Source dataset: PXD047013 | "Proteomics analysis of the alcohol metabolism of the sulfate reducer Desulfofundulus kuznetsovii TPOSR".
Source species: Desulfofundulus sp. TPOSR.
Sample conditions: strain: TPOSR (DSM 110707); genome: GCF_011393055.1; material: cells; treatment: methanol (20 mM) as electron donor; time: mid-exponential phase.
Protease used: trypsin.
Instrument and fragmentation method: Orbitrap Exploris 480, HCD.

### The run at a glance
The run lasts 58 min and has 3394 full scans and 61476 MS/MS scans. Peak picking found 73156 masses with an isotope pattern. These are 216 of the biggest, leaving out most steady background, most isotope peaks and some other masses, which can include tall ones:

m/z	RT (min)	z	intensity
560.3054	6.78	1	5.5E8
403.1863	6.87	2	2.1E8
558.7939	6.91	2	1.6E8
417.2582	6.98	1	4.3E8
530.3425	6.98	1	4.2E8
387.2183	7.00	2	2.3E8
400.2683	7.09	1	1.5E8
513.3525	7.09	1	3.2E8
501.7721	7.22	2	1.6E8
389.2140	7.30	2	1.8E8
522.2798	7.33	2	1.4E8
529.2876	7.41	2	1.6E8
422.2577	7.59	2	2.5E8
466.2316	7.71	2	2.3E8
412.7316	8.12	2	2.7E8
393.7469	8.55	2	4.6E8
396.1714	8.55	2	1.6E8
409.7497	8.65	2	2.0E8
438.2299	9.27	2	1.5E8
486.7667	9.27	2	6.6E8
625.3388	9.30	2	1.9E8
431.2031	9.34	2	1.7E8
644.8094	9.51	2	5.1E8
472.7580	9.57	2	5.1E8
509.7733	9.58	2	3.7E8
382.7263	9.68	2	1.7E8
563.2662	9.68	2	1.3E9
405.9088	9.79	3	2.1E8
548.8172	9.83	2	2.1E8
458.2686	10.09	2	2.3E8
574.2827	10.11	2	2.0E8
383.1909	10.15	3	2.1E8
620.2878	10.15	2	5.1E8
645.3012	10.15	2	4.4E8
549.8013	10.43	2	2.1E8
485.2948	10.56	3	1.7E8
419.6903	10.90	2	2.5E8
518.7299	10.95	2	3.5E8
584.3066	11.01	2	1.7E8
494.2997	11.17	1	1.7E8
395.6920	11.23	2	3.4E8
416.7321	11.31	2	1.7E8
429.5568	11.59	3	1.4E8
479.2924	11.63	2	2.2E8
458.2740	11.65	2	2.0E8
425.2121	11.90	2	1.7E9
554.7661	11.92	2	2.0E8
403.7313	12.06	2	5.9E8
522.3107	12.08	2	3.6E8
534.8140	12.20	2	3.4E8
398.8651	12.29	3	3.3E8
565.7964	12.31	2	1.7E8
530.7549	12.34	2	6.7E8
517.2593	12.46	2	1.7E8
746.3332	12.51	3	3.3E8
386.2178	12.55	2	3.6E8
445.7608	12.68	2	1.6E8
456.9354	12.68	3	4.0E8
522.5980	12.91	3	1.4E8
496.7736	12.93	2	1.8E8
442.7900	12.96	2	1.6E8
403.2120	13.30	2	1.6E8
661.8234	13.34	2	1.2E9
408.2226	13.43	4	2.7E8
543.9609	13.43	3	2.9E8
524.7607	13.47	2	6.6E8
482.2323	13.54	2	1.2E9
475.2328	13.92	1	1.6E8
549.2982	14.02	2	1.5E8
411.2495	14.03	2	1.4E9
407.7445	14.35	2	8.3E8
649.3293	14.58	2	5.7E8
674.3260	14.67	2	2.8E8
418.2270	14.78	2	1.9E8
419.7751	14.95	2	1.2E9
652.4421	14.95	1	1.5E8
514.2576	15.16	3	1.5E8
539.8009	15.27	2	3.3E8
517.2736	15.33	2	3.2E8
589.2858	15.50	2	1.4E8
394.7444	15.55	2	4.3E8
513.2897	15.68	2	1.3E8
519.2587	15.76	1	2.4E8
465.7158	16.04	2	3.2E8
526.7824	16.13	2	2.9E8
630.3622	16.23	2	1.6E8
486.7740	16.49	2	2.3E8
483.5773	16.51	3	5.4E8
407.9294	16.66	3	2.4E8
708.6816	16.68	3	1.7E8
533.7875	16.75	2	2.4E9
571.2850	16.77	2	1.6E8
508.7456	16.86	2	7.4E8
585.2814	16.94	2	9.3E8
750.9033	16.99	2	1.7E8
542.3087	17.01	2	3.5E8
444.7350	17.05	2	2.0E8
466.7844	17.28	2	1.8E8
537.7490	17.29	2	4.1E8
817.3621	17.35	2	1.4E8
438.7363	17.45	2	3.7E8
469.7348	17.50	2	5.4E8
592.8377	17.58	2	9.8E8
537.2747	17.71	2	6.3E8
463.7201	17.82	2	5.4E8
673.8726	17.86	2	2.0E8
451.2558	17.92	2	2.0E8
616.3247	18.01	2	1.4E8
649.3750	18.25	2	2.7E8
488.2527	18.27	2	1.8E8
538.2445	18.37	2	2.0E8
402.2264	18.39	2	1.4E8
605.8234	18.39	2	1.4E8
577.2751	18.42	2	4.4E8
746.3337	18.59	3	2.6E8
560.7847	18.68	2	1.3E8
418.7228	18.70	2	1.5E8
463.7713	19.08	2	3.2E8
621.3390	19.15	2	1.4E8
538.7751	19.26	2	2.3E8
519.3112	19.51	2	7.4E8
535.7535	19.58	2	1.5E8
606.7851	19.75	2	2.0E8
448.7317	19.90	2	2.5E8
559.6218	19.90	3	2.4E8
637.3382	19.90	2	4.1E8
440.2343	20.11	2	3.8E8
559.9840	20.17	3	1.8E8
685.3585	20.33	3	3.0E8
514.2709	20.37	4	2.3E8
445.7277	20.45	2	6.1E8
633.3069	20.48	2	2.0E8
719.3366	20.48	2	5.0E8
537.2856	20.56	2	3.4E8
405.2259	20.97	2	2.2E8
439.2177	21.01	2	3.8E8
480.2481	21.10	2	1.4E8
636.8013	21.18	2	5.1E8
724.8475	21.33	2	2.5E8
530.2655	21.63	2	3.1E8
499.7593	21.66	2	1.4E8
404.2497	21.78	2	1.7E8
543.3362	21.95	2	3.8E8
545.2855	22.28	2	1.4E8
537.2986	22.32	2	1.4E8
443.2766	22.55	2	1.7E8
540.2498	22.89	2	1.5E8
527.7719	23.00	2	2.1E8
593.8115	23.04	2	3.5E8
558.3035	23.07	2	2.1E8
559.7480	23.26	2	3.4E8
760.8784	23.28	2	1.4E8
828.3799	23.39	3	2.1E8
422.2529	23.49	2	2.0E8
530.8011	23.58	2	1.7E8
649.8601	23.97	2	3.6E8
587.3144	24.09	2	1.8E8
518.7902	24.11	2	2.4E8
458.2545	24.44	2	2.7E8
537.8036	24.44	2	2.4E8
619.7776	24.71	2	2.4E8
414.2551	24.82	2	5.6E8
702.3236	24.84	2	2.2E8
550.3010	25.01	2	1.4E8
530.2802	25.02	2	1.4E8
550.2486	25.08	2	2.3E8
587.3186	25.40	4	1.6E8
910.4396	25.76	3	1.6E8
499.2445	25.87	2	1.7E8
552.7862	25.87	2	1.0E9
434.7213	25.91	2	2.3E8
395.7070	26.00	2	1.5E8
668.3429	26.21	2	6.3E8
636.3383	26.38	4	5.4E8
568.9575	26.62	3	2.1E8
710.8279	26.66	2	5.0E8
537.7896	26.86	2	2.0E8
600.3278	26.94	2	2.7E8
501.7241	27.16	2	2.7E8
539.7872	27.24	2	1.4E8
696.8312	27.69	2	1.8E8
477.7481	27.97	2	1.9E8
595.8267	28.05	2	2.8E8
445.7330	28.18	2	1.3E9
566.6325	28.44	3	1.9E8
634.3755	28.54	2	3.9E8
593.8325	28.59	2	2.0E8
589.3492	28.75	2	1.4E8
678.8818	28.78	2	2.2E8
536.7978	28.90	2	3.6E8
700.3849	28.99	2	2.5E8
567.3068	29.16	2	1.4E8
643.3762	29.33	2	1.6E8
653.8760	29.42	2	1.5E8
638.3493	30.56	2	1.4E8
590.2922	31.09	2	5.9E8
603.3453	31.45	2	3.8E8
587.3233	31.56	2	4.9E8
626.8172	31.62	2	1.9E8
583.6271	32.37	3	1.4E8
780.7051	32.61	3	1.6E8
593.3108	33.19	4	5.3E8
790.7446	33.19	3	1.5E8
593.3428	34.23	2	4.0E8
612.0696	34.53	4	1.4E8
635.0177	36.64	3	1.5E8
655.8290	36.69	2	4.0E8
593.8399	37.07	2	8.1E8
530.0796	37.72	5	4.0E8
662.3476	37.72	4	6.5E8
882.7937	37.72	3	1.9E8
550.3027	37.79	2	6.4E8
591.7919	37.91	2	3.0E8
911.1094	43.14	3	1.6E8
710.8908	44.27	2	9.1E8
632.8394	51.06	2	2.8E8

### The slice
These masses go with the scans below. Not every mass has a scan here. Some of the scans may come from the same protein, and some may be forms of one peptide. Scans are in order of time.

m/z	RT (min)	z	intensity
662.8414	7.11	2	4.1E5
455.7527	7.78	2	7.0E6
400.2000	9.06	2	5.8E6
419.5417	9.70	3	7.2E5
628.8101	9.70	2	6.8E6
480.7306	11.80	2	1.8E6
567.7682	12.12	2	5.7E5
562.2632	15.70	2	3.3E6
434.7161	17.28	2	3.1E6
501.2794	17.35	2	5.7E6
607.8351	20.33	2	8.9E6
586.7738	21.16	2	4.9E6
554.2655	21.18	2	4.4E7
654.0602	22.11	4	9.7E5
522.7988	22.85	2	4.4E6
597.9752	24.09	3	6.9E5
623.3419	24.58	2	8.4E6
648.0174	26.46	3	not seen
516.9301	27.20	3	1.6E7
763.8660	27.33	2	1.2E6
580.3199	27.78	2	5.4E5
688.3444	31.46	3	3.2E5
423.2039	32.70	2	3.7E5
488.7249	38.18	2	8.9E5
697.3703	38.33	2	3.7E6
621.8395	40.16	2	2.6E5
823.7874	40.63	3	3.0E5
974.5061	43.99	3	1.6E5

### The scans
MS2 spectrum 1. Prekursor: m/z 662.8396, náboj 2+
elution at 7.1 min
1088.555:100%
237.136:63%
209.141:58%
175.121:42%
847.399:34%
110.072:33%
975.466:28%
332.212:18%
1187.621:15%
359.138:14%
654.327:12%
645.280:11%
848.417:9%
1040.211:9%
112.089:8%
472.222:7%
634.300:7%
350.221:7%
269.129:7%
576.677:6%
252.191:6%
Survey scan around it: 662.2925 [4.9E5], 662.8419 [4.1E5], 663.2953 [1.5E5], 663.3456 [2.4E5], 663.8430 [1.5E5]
What each peak is: y(1) = 175.121; y(10) = 975.466; y(11) = 1088.555; y(12) = 1187.621; b(2) = 237.136; b(3) = 350.221; b(3)-18 = 332.212; a(2) = 209.141; p-17(2+) = 654.327; imm(H) = 110.072; imm(R-17) = 112.089
Call: HVLQGGSGQNTAR
Match confidence: high
Close rivals: nothing close

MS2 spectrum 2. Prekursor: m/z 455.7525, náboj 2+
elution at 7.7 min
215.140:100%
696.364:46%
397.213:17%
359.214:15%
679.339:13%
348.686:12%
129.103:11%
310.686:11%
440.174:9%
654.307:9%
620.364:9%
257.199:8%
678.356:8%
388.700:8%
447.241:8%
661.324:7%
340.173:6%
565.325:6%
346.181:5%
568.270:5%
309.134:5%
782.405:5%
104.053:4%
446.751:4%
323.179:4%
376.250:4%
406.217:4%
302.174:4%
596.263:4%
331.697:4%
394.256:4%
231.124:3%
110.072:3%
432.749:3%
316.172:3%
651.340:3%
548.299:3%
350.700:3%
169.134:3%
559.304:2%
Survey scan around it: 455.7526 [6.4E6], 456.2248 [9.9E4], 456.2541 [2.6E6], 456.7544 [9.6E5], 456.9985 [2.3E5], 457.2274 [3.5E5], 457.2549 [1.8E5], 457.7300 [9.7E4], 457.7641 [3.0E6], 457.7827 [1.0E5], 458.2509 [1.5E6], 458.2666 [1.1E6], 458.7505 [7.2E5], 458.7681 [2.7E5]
What each peak is: y(2) = 215.140; y(3) = 346.181; y(6) = 654.307; y(7) = 782.405; b(2) = 257.199; b(3) = 394.256; b(5) = 565.325; b(6) = 696.364; b(6)(2+) = 348.686; b(7)(2+) = 397.213; b(3)-18 = 376.250; b(5)-17 = 548.299; b(6)-18 = 678.356; b(6)-17 = 679.339; b(6)-17(2+) = 340.173; b(7)-17(2+) = 388.700; p-18(2+) = 446.751; p-17(2+) = 447.241; HGN internal = 309.134; HGNM internal = 440.174; imm(M) = 104.053; imm(H) = 110.072
Call: KKHGNMPV
Match confidence: very high
Close rivals: nothing close

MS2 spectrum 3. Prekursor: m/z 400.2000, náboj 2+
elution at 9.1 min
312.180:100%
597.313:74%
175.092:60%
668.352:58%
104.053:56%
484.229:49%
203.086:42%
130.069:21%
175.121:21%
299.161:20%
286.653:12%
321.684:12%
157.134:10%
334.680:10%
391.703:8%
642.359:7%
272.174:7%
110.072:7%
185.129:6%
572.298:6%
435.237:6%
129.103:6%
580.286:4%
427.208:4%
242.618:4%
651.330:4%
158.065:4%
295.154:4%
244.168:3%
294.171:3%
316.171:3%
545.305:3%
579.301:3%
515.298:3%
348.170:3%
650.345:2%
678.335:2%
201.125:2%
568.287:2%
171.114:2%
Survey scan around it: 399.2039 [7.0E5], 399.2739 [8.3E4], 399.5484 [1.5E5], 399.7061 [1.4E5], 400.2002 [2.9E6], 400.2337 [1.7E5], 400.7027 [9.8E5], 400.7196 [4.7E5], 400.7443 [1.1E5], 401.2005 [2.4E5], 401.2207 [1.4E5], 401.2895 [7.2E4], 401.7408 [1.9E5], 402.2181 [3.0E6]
What each peak is: y(1) = 175.121; y(2) = 312.180; y(3) = 427.208; y(4) = 484.229; y(4)(2+) = 242.618; y(5) = 597.313; y(5)(2+) = 299.161; y(6) = 668.352; y(6)(2+) = 334.680; b(2) = 203.086; b(3) = 316.171; y(2)-18 = 294.171; y(2)-17 = 295.154; y(5)-18 = 579.301; y(5)-17 = 580.286; y(6)-18 = 650.345; y(6)-17 = 651.330; a(2) = 175.092; AL-28 internal = 157.134; LG internal = 171.114; AL internal = 185.129; imm(M) = 104.053; imm(H) = 110.072
Call: MALGDHR
Match confidence: very high
Close rivals: nothing close

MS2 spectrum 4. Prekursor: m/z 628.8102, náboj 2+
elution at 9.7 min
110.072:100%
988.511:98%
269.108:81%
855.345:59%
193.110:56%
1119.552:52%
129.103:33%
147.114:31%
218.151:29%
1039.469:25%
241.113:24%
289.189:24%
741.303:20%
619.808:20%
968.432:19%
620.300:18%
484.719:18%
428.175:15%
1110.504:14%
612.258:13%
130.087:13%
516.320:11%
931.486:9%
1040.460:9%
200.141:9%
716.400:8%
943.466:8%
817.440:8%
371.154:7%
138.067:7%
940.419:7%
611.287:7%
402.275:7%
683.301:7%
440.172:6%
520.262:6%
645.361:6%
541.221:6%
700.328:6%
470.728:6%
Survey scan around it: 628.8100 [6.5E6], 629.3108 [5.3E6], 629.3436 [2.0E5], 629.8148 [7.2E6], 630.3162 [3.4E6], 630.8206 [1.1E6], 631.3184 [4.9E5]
What each peak is: y(1) = 147.114; y(2) = 218.151; y(3) = 289.189; y(4) = 402.275; y(5) = 516.320; y(6) = 645.361; y(7) = 716.400; y(8) = 817.440; y(9) = 931.486; y(10) = 988.511; y(11) = 1119.552; b(2) = 269.108; b(4) = 440.172; b(5) = 541.221; b(6) = 612.258; b(7) = 741.303; b(7)(2+) = 371.154; b(8) = 855.345; b(8)(2+) = 428.175; b(9) = 968.432; b(9)(2+) = 484.719; b(10) = 1039.469; b(11) = 1110.504; y(1)-18 = 129.103; y(1)-17 = 130.087; y(2)-18 = 200.141; a(2) = 241.113; p-18(2+) = 619.808; p-17(2+) = 620.300; imm(H) = 110.072
Call: HMGNTAENIAAK
Match confidence: very high
Close rivals: nothing close

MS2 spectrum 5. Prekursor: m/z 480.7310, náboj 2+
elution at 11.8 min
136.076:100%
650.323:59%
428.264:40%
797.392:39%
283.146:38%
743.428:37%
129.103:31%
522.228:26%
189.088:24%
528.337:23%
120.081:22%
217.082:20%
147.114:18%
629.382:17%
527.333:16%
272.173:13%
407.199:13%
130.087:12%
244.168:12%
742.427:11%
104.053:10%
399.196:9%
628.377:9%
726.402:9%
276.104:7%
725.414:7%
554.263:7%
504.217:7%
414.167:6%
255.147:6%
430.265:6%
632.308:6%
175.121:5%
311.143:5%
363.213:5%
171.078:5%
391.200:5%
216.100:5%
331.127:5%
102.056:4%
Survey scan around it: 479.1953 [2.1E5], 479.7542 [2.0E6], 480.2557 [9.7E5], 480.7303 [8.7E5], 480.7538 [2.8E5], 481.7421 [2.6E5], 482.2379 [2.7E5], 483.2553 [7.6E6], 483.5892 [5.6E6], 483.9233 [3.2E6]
What each peak is: y(1) = 147.114; y(3) = 407.199; y(4) = 522.228; y(5) = 650.323; y(6) = 797.392; y(6)(2+) = 399.196; b(2) = 311.143; b(4) = 554.263; y(1)-18 = 129.103; y(1)-17 = 130.087; y(4)-18 = 504.217; y(5)-18 = 632.308; a(2) = 283.146; FKD internal = 391.200; imm(E) = 102.056; imm(M) = 104.053; imm(F) = 120.081; imm(Y) = 136.076
Call: YFKDMEK
Match confidence: very high
Close rivals: nothing close

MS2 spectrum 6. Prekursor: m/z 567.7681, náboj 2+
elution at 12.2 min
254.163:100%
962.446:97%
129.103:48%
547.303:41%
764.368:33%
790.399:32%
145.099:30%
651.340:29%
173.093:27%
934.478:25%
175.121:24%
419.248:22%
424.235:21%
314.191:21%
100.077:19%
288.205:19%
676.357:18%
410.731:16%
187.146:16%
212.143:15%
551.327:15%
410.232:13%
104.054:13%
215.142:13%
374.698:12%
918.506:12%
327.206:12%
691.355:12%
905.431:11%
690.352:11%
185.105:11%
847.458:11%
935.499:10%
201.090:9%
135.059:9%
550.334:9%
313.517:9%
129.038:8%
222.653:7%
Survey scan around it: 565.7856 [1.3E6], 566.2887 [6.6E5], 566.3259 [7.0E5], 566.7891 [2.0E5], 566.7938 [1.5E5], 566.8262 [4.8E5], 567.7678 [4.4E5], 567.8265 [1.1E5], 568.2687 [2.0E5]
What each peak is: y(1) = 175.121; y(2) = 288.205; y(3) = 419.248; y(4) = 547.303; y(5) = 676.357; y(6) = 790.399; y(7) = 905.431; y(8) = 962.446; b(2) = 173.093; a(2) = 145.099; imm(M) = 104.054
Call: ATGDNEQMIR
Match confidence: very high
Close rivals: nothing close

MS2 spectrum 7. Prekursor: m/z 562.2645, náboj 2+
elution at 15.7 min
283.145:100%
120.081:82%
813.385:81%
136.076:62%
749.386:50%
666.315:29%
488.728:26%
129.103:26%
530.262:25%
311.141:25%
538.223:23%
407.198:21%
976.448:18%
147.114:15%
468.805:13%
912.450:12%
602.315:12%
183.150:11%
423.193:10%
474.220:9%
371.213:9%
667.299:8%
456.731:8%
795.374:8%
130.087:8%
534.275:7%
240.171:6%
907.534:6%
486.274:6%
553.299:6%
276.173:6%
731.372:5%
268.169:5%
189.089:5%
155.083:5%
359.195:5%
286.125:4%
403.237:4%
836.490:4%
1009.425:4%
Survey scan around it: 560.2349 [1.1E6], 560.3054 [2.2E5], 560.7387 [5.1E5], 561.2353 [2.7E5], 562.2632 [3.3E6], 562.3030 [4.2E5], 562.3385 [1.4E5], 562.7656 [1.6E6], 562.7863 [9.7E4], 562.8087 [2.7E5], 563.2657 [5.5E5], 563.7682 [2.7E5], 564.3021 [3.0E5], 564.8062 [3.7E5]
What each peak is: y(1) = 147.114; y(3) = 423.193; y(4) = 538.223; y(5) = 666.315; y(6) = 813.385; y(6)(2+) = 407.198; y(7) = 976.448; y(7)(2+) = 488.728; b(2) = 311.141; y(1)-18 = 129.103; y(1)-17 = 130.087; y(3)-64 = 359.195; y(4)-64 = 474.220; y(5)-64 = 602.315; y(6)-64 = 749.386; y(6)-18 = 795.374; y(7)-64 = 912.450; y(7)-64(2+) = 456.731; a(2) = 283.145; p-64(2+) = 530.262; FK internal = 276.173; imm(F) = 120.081; imm(Y) = 136.076
Call: FYFKDM[Oxidation]EK
Match confidence: very high
Close rivals: nothing close

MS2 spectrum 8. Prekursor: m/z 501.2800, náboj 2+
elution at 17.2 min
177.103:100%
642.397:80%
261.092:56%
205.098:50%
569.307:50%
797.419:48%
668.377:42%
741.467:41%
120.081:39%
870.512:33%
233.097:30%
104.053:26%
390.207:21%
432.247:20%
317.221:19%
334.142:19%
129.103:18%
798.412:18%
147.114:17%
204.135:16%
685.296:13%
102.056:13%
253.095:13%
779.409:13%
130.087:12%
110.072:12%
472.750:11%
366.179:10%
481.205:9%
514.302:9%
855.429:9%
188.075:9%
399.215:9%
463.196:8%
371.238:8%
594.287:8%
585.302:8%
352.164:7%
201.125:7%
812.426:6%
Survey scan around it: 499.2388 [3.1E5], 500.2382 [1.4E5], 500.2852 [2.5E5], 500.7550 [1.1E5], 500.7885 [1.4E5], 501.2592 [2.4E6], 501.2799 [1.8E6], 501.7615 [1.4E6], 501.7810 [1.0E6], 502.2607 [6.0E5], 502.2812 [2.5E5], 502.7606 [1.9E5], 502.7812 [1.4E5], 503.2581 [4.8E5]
What each peak is: y(1) = 147.114; y(5) = 642.397; y(6) = 741.467; y(6)(2+) = 371.238; y(7) = 870.512; b(2) = 261.092; y(1)-18 = 129.103; y(1)-17 = 130.087; a(2) = 233.097; imm(E) = 102.056; imm(M) = 104.053
Call: MEVPRLEK
Match confidence: very high
Close rivals: nothing close

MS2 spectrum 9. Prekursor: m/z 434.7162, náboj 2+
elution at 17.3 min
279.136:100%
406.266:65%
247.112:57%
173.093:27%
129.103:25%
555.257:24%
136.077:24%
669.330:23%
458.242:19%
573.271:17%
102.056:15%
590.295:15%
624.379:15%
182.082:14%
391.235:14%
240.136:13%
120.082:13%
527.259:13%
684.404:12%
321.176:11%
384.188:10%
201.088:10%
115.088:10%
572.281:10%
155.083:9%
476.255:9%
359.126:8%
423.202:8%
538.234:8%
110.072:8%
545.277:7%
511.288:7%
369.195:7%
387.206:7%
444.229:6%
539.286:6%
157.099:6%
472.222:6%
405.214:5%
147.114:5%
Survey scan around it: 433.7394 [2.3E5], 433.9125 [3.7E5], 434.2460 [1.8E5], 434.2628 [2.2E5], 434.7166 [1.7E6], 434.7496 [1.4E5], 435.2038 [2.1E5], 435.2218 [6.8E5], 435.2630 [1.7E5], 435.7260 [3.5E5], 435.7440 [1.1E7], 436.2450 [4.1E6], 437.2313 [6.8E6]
What each peak is: y(1) = 182.082; y(2) = 279.136; b(3) = 405.214; b(4) = 476.255; b(5) = 590.295; b(2)-18 = 240.136; b(3)-18 = 387.206; b(4)-18 = 458.242; b(5)-18 = 572.281; b(5)-17 = 573.271; a(1) = 102.056; imm(F) = 120.082; imm(Y) = 136.077
Call: EKFANPY
Match confidence: high
Close rivals: nothing close

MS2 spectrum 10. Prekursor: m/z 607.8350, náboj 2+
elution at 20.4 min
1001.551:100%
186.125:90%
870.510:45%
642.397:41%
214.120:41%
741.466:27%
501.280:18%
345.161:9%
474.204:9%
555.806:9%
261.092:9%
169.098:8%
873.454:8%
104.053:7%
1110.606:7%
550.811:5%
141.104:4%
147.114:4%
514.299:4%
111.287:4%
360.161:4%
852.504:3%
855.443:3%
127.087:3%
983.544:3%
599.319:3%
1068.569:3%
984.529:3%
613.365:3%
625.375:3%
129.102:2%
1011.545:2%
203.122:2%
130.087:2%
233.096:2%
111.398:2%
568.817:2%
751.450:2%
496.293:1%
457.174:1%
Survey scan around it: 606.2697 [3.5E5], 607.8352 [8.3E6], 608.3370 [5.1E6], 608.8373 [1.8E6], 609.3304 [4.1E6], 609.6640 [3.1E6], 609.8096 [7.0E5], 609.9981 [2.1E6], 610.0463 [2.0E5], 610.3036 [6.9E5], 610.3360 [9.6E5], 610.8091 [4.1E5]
Relative to scan 8, the neutral mass is about 213.11 Da heavier. The peaks in common include scan 8's y(1), y(5), y(6) and y(7). Moved by the same mass: scan 8's b(2) to 474.204 (b(4) here).
What each peak is: y(1) = 147.114; y(5) = 642.397; y(6) = 741.466; y(7) = 870.510; y(8) = 1001.551; y(8)(2+) = 501.280; y(9)(2+) = 550.811; b(2) = 214.120; b(3) = 345.161; b(4) = 474.204; y(1)-18 = 129.102; y(1)-17 = 130.087; y(5)-17 = 625.375; y(7)-18 = 852.504; y(8)-18 = 983.544; y(8)-17 = 984.529; b(4)-17 = 457.174; a(2) = 186.125; p-17(2+) = 599.319; ME-28 internal = 233.096; ME internal = 261.092; VME internal = 360.161; PRLE internal = 496.293; imm(M) = 104.053
Call: NVMEVPRLEK
Match confidence: very high
Close rivals: nothing close

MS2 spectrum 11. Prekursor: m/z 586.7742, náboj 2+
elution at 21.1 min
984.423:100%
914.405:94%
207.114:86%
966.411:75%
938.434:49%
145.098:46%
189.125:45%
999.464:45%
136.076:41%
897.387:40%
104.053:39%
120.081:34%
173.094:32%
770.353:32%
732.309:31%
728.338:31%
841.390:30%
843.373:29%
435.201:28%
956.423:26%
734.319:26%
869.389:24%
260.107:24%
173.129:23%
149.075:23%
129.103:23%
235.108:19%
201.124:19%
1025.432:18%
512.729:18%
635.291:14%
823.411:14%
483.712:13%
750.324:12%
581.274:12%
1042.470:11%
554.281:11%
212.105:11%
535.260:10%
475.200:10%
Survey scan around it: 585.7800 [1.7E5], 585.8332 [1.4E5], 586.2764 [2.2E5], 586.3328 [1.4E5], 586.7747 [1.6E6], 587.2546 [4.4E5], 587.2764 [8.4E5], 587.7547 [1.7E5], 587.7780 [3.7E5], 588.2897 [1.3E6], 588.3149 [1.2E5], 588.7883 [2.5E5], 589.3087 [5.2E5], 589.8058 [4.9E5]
What each peak is: y(2) = 189.125; y(8) = 823.411; y(9) = 938.434; b(2) = 235.108; b(7) = 734.319; b(8) = 897.387; b(9) = 984.423; y(5)-18 = 535.260; b(9)-18 = 966.411; b(9)-18(2+) = 483.712; a(2) = 207.114; a(8) = 869.389; a(9) = 956.423; SL-28 internal = 173.129; SL internal = 201.124; imm(F) = 120.081; imm(Y) = 136.076
Call: SFDGRGNYSLG
Match confidence: very high
Close rivals: nothing close

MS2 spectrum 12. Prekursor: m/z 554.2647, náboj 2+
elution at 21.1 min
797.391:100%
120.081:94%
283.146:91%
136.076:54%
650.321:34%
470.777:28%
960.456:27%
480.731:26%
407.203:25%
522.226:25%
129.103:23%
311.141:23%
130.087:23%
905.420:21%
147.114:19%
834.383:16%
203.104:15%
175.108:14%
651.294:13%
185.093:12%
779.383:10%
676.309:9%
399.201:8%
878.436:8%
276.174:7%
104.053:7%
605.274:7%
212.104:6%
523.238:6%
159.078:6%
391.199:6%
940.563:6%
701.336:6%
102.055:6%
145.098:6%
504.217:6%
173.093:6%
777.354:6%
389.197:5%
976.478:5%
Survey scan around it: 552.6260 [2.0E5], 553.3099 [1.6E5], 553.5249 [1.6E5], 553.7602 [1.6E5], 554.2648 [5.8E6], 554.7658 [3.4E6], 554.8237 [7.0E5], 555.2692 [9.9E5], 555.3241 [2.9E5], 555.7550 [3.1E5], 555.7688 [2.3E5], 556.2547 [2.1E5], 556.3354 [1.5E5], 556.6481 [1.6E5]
Against scan 7, this peptide measures about 16.00 Da lighter. Shared peaks include that scan's b(2) and y(1). Moved by the same mass, divided by the ion's charge: scan 7's y(3) to 407.203, y(4) to 522.226, y(5) to 650.321, y(6) to 797.391, y(6)(2+) to 399.201.
What each peak is: y(1) = 147.114; y(3) = 407.203; y(4) = 522.226; y(5) = 650.321; y(6) = 797.391; y(6)(2+) = 399.201; y(7) = 960.456; y(7)(2+) = 480.731; b(2) = 311.141; b(5) = 701.336; y(1)-18 = 129.103; y(1)-17 = 130.087; y(4)-18 = 504.217; y(6)-18 = 779.383; a(2) = 283.146; FK internal = 276.174; FKD internal = 391.199; imm(E) = 102.055; imm(M) = 104.053; imm(F) = 120.081; imm(Y) = 136.076
Call: FYFKDMEK
Match confidence: very high
Close rivals: nothing close

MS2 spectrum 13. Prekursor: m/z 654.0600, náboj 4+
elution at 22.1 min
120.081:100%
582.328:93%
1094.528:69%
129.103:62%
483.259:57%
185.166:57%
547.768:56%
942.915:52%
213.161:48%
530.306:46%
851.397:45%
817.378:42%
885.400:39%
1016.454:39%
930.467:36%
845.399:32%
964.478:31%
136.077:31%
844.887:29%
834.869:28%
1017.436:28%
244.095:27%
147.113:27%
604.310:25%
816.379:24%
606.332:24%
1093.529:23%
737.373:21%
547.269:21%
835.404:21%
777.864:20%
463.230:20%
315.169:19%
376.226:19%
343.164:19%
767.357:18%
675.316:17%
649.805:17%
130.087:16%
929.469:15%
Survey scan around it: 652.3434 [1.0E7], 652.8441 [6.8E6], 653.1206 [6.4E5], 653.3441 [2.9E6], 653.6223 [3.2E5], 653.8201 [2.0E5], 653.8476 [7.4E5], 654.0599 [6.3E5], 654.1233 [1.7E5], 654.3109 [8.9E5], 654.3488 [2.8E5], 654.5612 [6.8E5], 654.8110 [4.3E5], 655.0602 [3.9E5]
What each peak is: y(1) = 147.113; y(5) = 606.332; y(6) = 737.373; y(8)(2+) = 463.230; b(3) = 315.169; b(15)(2+) = 844.887; y(1)-18 = 129.103; y(1)-17 = 130.087; p-17(4+) = 649.805; imm(F) = 120.081
Call: KGEPVVFDTDEQPMDTSMEKMAK
Match confidence: low
Close rivals: nothing close

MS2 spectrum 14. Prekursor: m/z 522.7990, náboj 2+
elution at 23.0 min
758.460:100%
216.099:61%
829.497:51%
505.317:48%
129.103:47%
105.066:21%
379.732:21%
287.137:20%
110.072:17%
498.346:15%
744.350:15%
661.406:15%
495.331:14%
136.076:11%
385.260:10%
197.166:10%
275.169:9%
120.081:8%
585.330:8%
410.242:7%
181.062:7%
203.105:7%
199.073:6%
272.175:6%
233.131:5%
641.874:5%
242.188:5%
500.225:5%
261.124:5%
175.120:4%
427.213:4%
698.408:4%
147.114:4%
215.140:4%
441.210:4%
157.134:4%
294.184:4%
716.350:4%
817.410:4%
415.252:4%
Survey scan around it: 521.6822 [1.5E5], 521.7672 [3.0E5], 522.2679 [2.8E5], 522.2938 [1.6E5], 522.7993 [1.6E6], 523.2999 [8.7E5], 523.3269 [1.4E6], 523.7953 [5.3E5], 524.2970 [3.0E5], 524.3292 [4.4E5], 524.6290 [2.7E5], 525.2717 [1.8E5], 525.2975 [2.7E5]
What each peak is: y(1) = 175.120; y(2) = 272.175; y(3) = 385.260; y(4) = 498.346; y(5) = 661.406; y(6) = 758.460; y(6)(2+) = 379.732; y(7) = 829.497; y(7)(2+) = 415.252; b(2) = 216.099; b(3) = 287.137; b(2)-17 = 199.073; PY-28 internal = 233.131; PY internal = 261.124; imm(Y) = 136.076
Call: SQAPYILPR
Match confidence: very high
Close rivals: nothing close

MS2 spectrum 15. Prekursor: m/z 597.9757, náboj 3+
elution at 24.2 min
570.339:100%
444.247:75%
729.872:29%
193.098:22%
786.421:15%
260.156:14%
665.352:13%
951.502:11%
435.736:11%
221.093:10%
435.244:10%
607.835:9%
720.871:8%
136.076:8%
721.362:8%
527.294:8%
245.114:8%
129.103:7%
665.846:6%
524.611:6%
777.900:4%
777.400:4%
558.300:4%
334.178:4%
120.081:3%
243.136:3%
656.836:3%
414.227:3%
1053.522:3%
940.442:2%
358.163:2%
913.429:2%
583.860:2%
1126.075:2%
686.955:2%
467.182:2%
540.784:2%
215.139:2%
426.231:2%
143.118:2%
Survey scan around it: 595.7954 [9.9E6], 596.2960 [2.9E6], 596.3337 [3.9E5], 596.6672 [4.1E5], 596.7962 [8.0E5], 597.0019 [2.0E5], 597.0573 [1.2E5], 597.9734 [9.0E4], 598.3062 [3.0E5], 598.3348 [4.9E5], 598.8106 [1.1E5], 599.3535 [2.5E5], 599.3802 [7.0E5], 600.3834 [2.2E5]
What each peak is: y(4)(2+) = 260.156; y(7)(2+) = 444.247; y(9)(2+) = 558.300; y(10)(2+) = 607.835; y(11)(2+) = 665.352; y(12)(2+) = 729.872; y(13)(2+) = 786.421; y(13)(3+) = 524.611; b(2) = 221.093; b(3) = 334.178; y(7)-18(2+) = 435.244; y(7)-17(2+) = 435.736; y(11)-17(2+) = 656.836; y(12)-18(2+) = 720.871; y(12)-17(2+) = 721.362; y(13)-17(2+) = 777.900; a(2) = 193.098; IE-28 internal = 215.139; IE internal = 243.136; IED internal = 358.163; imm(Y) = 136.076
Call: GYIEDVIDPRDTRSR
Match confidence: very high
Close rivals: nothing close

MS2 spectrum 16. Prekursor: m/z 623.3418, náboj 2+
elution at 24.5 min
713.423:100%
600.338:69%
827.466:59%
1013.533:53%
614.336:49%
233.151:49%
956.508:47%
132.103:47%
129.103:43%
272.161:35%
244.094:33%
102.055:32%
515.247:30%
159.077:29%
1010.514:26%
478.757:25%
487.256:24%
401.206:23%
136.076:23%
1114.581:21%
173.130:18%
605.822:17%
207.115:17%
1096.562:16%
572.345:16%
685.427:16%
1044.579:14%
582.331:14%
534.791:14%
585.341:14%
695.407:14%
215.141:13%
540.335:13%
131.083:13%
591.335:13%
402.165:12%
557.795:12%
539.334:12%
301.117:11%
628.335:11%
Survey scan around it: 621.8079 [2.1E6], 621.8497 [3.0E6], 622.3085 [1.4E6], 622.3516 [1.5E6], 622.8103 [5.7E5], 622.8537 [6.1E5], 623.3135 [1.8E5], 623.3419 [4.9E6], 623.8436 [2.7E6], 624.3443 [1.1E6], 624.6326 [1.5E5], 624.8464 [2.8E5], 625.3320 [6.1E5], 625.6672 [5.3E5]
What each peak is: y(1) = 132.103; y(2) = 233.151; b(5) = 487.256; b(6) = 600.338; b(7) = 713.423; b(8) = 827.466; b(9) = 956.508; b(9)(2+) = 478.757; b(10) = 1013.533; b(11) = 1114.581; b(11)(2+) = 557.795; y(2)-18 = 215.141; y(3)-18 = 272.161; y(4)-18 = 401.206; y(5)-18 = 515.247; y(6)-18 = 628.335; b(6)-18 = 582.331; b(7)-18 = 695.407; b(11)-18 = 1096.562; a(6) = 572.345; a(7) = 685.427; p-18(2+) = 614.336; AS-28 internal = 131.083; AS internal = 159.077; NE internal = 244.094; NEG internal = 301.117; NEGT internal = 402.165; imm(E) = 102.055
Call: KAASELINEGTL
Match confidence: very high
Close rivals: nothing close

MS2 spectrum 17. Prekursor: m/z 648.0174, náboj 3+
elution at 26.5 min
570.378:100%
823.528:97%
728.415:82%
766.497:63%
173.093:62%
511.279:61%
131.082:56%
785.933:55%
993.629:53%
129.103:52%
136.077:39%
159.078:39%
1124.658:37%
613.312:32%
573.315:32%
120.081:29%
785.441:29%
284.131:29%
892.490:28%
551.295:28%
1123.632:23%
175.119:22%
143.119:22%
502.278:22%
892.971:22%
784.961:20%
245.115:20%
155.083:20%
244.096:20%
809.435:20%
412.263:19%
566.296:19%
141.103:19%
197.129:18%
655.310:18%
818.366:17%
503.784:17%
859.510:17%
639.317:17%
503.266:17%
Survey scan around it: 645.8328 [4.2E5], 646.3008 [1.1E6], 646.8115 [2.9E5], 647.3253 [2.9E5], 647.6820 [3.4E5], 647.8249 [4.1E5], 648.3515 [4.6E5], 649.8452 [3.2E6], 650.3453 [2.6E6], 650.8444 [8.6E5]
What each peak is: y(5) = 570.378; y(7) = 766.497; y(8) = 823.528; y(8)(2+) = 412.263; y(10) = 993.629; y(11) = 1124.658; y(14)(2+) = 728.415; y(15)(2+) = 785.933; y(18)(2+) = 892.490; b(2) = 159.078; b(8) = 655.310; b(9) = 818.366; y(1)-18 = 129.103; a(2) = 131.082; GP internal = 155.083; PV internal = 197.129; imm(Y) = 136.077
Call: ASGGVDPAYMGIGPVPAVRK
Match confidence: high
Close rivals: nothing close

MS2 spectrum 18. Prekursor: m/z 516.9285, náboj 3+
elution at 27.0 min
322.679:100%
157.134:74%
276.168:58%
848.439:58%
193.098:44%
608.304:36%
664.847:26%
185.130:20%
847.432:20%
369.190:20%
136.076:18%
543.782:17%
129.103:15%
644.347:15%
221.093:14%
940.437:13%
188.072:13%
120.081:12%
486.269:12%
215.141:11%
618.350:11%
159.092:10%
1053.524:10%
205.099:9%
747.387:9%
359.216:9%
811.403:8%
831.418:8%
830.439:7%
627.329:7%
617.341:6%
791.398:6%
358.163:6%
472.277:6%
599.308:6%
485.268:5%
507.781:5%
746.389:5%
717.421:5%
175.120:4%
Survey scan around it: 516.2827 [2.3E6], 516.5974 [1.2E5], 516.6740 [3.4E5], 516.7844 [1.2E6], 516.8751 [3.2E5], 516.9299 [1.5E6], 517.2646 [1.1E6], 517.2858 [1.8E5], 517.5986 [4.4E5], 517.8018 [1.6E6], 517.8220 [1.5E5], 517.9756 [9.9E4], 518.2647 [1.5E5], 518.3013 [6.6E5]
Relative to scan 15, the neutral mass is about 243.14 Da lighter. The peaks in common include scan 15's b(2). Shifted by that mass, divided by the ion's charge: scan 15's y(7)(2+) to 322.679 (y(5)(2+) here), y(10)(2+) to 486.269 (y(8)(2+) here), y(11)(2+) to 543.782 (y(9)(2+) here), y(12)(2+) to 608.304 (y(10)(2+) here), y(13)(2+) to 664.847 (y(11)(2+) here).
What each peak is: y(1) = 175.120; y(2) = 276.168; y(5) = 644.347; y(5)(2+) = 322.679; y(8)(2+) = 486.269; y(9)(2+) = 543.782; y(10)(2+) = 608.304; y(11)(2+) = 664.847; b(2) = 221.093; y(5)-17 = 627.329; a(2) = 193.098; IED internal = 358.163; DPR internal = 369.190; imm(Y) = 136.076
Call: GYIEDVIDPRDTR
Match confidence: very high
Close rivals: nothing close

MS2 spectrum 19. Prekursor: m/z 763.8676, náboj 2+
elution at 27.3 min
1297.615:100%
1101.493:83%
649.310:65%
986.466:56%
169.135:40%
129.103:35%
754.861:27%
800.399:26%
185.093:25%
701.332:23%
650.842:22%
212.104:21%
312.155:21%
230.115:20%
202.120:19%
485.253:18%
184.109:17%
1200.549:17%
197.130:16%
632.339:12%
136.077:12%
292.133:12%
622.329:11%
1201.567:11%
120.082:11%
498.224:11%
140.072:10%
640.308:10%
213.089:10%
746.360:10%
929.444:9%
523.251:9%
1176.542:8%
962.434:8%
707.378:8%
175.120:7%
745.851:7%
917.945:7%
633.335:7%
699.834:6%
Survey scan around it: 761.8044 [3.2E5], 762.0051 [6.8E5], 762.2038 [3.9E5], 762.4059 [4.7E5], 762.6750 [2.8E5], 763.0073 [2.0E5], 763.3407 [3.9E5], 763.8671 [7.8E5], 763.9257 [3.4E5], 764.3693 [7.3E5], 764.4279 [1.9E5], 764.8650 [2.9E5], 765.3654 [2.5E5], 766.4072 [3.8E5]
What each peak is: y(1) = 175.120; y(3) = 485.253; y(5) = 701.332; y(6) = 800.399; y(7) = 929.444; y(8) = 986.466; y(9) = 1101.493; y(10) = 1200.549; y(11) = 1297.615; y(11)(2+) = 649.310; y(12)(2+) = 699.834; b(2) = 230.115; y(11)-18(2+) = 640.308; b(2)-18 = 212.104; b(2)-17 = 213.089; b(5)-18 = 523.251; a(2) = 202.120; p-18(2+) = 754.861; PV-28 internal = 169.135; PV internal = 197.130; PVD internal = 312.155; PVDGE internal = 498.224; imm(F) = 120.082; imm(Y) = 136.077
Call: QTPVDGEVTDFYR
Match confidence: very high
Close rivals: nothing close

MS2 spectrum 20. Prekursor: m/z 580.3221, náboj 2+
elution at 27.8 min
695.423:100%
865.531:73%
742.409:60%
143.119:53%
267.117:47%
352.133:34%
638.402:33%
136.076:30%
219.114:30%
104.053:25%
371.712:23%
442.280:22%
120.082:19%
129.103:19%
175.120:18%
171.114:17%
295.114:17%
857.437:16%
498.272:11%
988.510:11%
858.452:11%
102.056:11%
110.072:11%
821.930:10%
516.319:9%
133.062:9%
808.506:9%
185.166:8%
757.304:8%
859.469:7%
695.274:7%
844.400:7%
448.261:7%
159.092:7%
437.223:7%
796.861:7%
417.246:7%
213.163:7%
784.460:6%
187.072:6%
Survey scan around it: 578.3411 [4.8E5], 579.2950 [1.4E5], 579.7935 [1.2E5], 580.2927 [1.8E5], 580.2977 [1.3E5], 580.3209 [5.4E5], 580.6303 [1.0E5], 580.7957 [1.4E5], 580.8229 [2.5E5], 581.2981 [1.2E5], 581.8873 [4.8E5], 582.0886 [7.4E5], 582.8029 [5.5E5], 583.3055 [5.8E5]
What each peak is: y(1) = 175.120; y(4) = 442.280; y(6) = 638.402; y(7) = 695.423; y(8) = 808.506; y(9) = 865.531; b(2) = 295.114; b(3) = 352.133; a(2) = 267.117; GI-28 internal = 143.119; GI internal = 171.114; imm(M) = 104.053; imm(Y) = 136.076
Call: YMGIGPVPAVR
Match confidence: very high
Close rivals: nothing close

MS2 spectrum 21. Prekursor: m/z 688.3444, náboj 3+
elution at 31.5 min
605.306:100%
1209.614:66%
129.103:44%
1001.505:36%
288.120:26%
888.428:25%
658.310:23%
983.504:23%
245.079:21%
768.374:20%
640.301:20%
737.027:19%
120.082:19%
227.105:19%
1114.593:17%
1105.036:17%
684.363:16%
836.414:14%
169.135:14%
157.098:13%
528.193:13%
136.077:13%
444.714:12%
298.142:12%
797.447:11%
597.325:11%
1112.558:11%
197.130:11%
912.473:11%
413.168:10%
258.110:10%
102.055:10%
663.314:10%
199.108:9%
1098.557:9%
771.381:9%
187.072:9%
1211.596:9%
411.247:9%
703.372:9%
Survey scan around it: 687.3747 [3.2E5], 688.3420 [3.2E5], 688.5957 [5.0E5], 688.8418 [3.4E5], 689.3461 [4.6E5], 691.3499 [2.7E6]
What each peak is: y(3) = 411.247; y(4) = 597.325; y(5) = 684.363; y(6) = 797.447; y(7) = 912.473; y(8) = 983.504; y(9) = 1112.558; y(10) = 1209.614; y(10)(2+) = 605.306; y(12)(2+) = 703.372; b(2) = 258.110; b(6) = 658.310; b(5)-17 = 528.193; b(6)-18 = 640.301; b(8)-18 = 836.414; PV-28 internal = 169.135; GE internal = 187.072; PV internal = 197.130; PE-28 internal = 199.108; PE internal = 227.105; ETG internal = 288.120; PEA internal = 298.142; PEAD internal = 413.168; imm(E) = 102.055
Call: QETGELPVPEADLSWHVR
Match confidence: high
Close rivals: nothing close

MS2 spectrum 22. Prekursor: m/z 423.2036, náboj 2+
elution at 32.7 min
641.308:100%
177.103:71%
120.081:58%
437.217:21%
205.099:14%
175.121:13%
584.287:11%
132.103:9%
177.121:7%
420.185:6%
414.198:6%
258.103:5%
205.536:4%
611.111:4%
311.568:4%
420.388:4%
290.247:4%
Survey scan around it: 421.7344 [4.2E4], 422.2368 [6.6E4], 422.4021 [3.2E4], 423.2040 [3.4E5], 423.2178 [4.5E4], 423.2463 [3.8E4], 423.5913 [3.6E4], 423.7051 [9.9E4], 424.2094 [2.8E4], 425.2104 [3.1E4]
What each peak is: y(1) = 175.121; y(3) = 437.217; y(4) = 584.287; y(5) = 641.308; b(2) = 205.099; a(2) = 177.103; p-18(2+) = 414.198; imm(F) = 120.081
Call: GFGFFDR
Match confidence: very high
Close rivals: nothing close

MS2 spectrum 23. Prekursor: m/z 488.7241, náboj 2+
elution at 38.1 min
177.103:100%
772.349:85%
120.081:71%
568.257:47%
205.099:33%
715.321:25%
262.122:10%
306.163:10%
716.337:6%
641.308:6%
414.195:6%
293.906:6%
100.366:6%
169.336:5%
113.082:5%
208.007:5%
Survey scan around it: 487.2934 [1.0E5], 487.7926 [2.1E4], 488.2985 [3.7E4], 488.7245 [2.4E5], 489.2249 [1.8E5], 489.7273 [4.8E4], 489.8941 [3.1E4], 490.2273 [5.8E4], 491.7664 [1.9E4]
Against scan 22, this peptide measures about 131.04 Da heavier. The peaks in common include scan 22's b(2). Shifted by that mass: that scan's y(1) to 306.163 (y(2) here), y(3) to 568.257 (y(4) here), y(4) to 715.321 (y(5) here), y(5) to 772.349 (y(6) here).
What each peak is: y(2) = 306.163; y(4) = 568.257; y(5) = 715.321; y(6) = 772.349; b(2) = 205.099; b(3) = 262.122; b(7)(2+) = 414.195; a(2) = 177.103; imm(F) = 120.081
Call: GFGFFDRM
Match confidence: very high
Close rivals: nothing close

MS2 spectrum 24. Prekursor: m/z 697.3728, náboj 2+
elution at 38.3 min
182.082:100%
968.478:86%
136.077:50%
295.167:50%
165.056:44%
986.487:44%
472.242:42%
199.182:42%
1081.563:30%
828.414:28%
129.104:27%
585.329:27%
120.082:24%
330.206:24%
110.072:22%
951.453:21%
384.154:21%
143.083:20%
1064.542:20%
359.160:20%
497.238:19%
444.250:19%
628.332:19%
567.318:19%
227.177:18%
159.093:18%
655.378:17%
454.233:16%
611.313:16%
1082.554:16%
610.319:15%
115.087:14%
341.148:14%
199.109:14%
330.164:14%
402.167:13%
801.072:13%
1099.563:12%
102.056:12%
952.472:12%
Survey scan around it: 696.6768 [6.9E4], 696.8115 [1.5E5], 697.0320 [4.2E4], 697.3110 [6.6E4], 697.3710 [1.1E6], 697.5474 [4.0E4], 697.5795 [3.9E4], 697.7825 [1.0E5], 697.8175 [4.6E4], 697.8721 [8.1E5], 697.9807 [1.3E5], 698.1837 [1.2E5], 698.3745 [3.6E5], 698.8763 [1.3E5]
What each peak is: y(1) = 182.082; y(2) = 295.167; b(2) = 143.083; b(4) = 359.160; b(5) = 472.242; b(6) = 585.329; b(8) = 828.414; b(10) = 986.487; b(11) = 1099.563; b(4)-18 = 341.148; b(5)-18 = 454.233; b(6)-18 = 567.318; b(10)-18 = 968.478; b(11)-18 = 1081.563; b(11)-17 = 1082.554; a(2) = 115.087; a(5) = 444.250; LI-28 internal = 199.182; LI internal = 227.177; NEGT internal = 402.167; imm(E) = 102.056; imm(Y) = 136.077
Call: AASELINEGTLIY
Match confidence: high
Close rivals: nothing close

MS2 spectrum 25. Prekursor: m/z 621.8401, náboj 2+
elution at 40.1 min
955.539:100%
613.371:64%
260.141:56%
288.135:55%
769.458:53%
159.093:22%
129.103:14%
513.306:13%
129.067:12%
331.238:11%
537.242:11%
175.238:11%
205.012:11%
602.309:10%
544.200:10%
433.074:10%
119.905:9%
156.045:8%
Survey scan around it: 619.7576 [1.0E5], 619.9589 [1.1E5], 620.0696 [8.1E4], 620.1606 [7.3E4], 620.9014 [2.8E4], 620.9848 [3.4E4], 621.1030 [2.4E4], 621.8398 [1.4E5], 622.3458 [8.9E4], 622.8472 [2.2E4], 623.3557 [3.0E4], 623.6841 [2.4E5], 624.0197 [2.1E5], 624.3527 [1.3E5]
What each peak is: y(5) = 613.371; y(7) = 769.458; y(8) = 955.539; b(2) = 288.135; a(2) = 260.141; imm(W) = 159.093
Call: TWWGVPVELR
Match confidence: moderate
Close rivals: nothing close

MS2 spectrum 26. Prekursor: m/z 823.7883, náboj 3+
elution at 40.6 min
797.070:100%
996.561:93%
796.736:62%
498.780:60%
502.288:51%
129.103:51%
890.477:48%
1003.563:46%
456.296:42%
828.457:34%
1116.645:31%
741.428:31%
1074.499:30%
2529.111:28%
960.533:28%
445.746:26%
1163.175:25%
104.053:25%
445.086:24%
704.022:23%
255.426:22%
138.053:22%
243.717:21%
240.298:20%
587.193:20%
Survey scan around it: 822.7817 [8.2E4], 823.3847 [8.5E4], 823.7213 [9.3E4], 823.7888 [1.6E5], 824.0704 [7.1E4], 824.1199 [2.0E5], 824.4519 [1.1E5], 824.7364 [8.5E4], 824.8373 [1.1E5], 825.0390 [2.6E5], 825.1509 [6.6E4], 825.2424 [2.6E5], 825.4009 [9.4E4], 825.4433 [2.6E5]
What each peak is: y(4) = 456.296; y(7) = 741.428; y(8) = 828.457; y(10) = 996.561; y(10)(2+) = 498.780; b(8) = 890.477; b(8)(2+) = 445.746; b(9) = 1003.563; b(9)(2+) = 502.288; b(10) = 1116.645
Call: SLIHDPQVLLLDEPASGLDPLAR
Match confidence: high
Close rivals: nothing close

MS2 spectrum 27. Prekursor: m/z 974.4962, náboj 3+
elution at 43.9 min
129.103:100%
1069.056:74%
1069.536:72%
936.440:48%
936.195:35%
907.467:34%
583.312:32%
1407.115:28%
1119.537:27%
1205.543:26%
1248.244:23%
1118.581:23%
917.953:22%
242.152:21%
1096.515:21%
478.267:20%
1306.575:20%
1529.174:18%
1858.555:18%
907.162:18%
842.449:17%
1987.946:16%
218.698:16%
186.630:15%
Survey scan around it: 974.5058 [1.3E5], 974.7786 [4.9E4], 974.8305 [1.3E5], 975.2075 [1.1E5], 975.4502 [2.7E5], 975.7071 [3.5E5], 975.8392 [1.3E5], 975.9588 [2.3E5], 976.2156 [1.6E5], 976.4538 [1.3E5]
What each peak is: no ion series assigned
Call: no confident match

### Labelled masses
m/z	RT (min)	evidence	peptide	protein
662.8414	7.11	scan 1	HVLQGGSGQNTAR	Acetyl-CoA acetyltransferase (A0A1M6KEG7)
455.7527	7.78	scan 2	KKHGNMPV	Propionyl-CoA carboxylase beta chain (A0A1M6BJH0)
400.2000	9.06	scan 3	MALGDHR	rnj
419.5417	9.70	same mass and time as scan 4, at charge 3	HMGNTAENIAAK	Acetyl-CoA acetyltransferase (A0A1M6KEG7)
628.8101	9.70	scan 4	HMGNTAENIAAK	Acetyl-CoA acetyltransferase (A0A1M6KEG7)
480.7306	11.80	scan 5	YFKDMEK	Dissimilatory sulfite reductase D (DsrD) (A0A1M6DA61)
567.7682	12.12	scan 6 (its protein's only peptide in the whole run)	ATGDNEQMIR	ABC transporter permease (A0A6N7IV72) (rests on one peptide)
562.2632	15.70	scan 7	FYFKDM[Oxidation]EK	Dissimilatory sulfite reductase D (DsrD) (A0A1M6DA61)
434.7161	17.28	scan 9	EKFANPY	Propionyl-CoA carboxylase beta chain (A0A1M6BJH0)
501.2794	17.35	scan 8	MEVPRLEK	rplE
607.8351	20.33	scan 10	NVMEVPRLEK	rplE
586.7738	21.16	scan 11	SFDGRGNYSLG	rplE
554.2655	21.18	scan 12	FYFKDMEK	Dissimilatory sulfite reductase D (DsrD) (A0A1M6DA61)
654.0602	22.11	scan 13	KGEPVVFDTDEQPMDTSMEKMAK (uncertain)	Acetyl-CoA acetyltransferase (A0A1M6KEG7), if the peptide is right
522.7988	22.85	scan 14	SQAPYILPR	Acetyl-CoA acetyltransferase (A0A1M6KEG7)
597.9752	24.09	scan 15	GYIEDVIDPRDTRSR	Propionyl-CoA carboxylase beta chain (A0A1M6BJH0)
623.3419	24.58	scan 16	KAASELINEGTL	Dissimilatory sulfite reductase D (DsrD) (A0A1M6DA61)
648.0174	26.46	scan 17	ASGGVDPAYMGIGPVPAVRK	Acetyl-CoA acetyltransferase (A0A1M6KEG7)
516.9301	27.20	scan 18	GYIEDVIDPRDTR	Propionyl-CoA carboxylase beta chain (A0A1M6BJH0)
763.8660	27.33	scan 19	QTPVDGEVTDFYR	rnj
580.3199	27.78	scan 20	YMGIGPVPAVR	Acetyl-CoA acetyltransferase (A0A1M6KEG7)
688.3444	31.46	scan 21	QETGELPVPEADLSWHVR	DUF1156 domain-containing protein (A0A6N7ISJ9)
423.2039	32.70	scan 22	GFGFFDR	NADH dehydrogenase (A0A1M6ALH5)
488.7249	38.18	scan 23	GFGFFDRM	NADH dehydrogenase (A0A1M6ALH5)
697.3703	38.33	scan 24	AASELINEGTLIY	Dissimilatory sulfite reductase D (DsrD) (A0A1M6DA61)
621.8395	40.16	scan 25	TWWGVPVELR (uncertain)	DNA-directed DNA polymerase (A0A1M6F6J7), if the peptide is right
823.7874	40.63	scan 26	SLIHDPQVLLLDEPASGLDPLAR	ABC-2 type transport system ATP-binding protein (A0A1M6AMH7)
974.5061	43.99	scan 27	no label	-

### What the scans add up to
- Scans 1, 4, 14, 17 and 20: 5 peptides of Acetyl-CoA acetyltransferase (SAMN02745219_02855, A0A1M6KEG7, Desulfofundulus thermosubterraneus). These scans cover residues 17-29, 81-89, 121-132 and 244-263 of its 357 residues. Scan 13 may belong here too.
- Scans 2, 9, 15 and 18: 4 peptides of Propionyl-CoA carboxylase beta chain (SAMN02745219_00417, A0A1M6BJH0, Desulfofundulus thermosubterraneus). These scans cover residues 460-466, 472-486 and 504-511 of its 511 residues.
- Scans 3 and 19: 2 peptides of Ribonuclease J (rnj, A0A1M6B740, Desulfofundulus thermosubterraneus). These scans cover residues 167-179 and 310-316 of its 554 residues.
- Scans 5, 7, 12, 16 and 24: 4 peptides of Dissimilatory sulfite reductase D (DsrD) (SAMN02745219_00874, A0A1M6DA61, Desulfofundulus thermosubterraneus). These scans cover residues 20-27 and 43-56 of its 78 residues.
- Scans 8, 10 and 11: 3 peptides of Large ribosomal subunit protein uL5 (rplE, A0A1M6G908, Desulfofundulus thermosubterraneus). These scans cover residues 24-33 and 121-131 of its 180 residues.
- Scans 22 and 23: 2 peptides of NADH dehydrogenase (SAMN02745219_00192, A0A1M6ALH5, Desulfofundulus thermosubterraneus). These scans cover residues 151-158 of its 294 residues.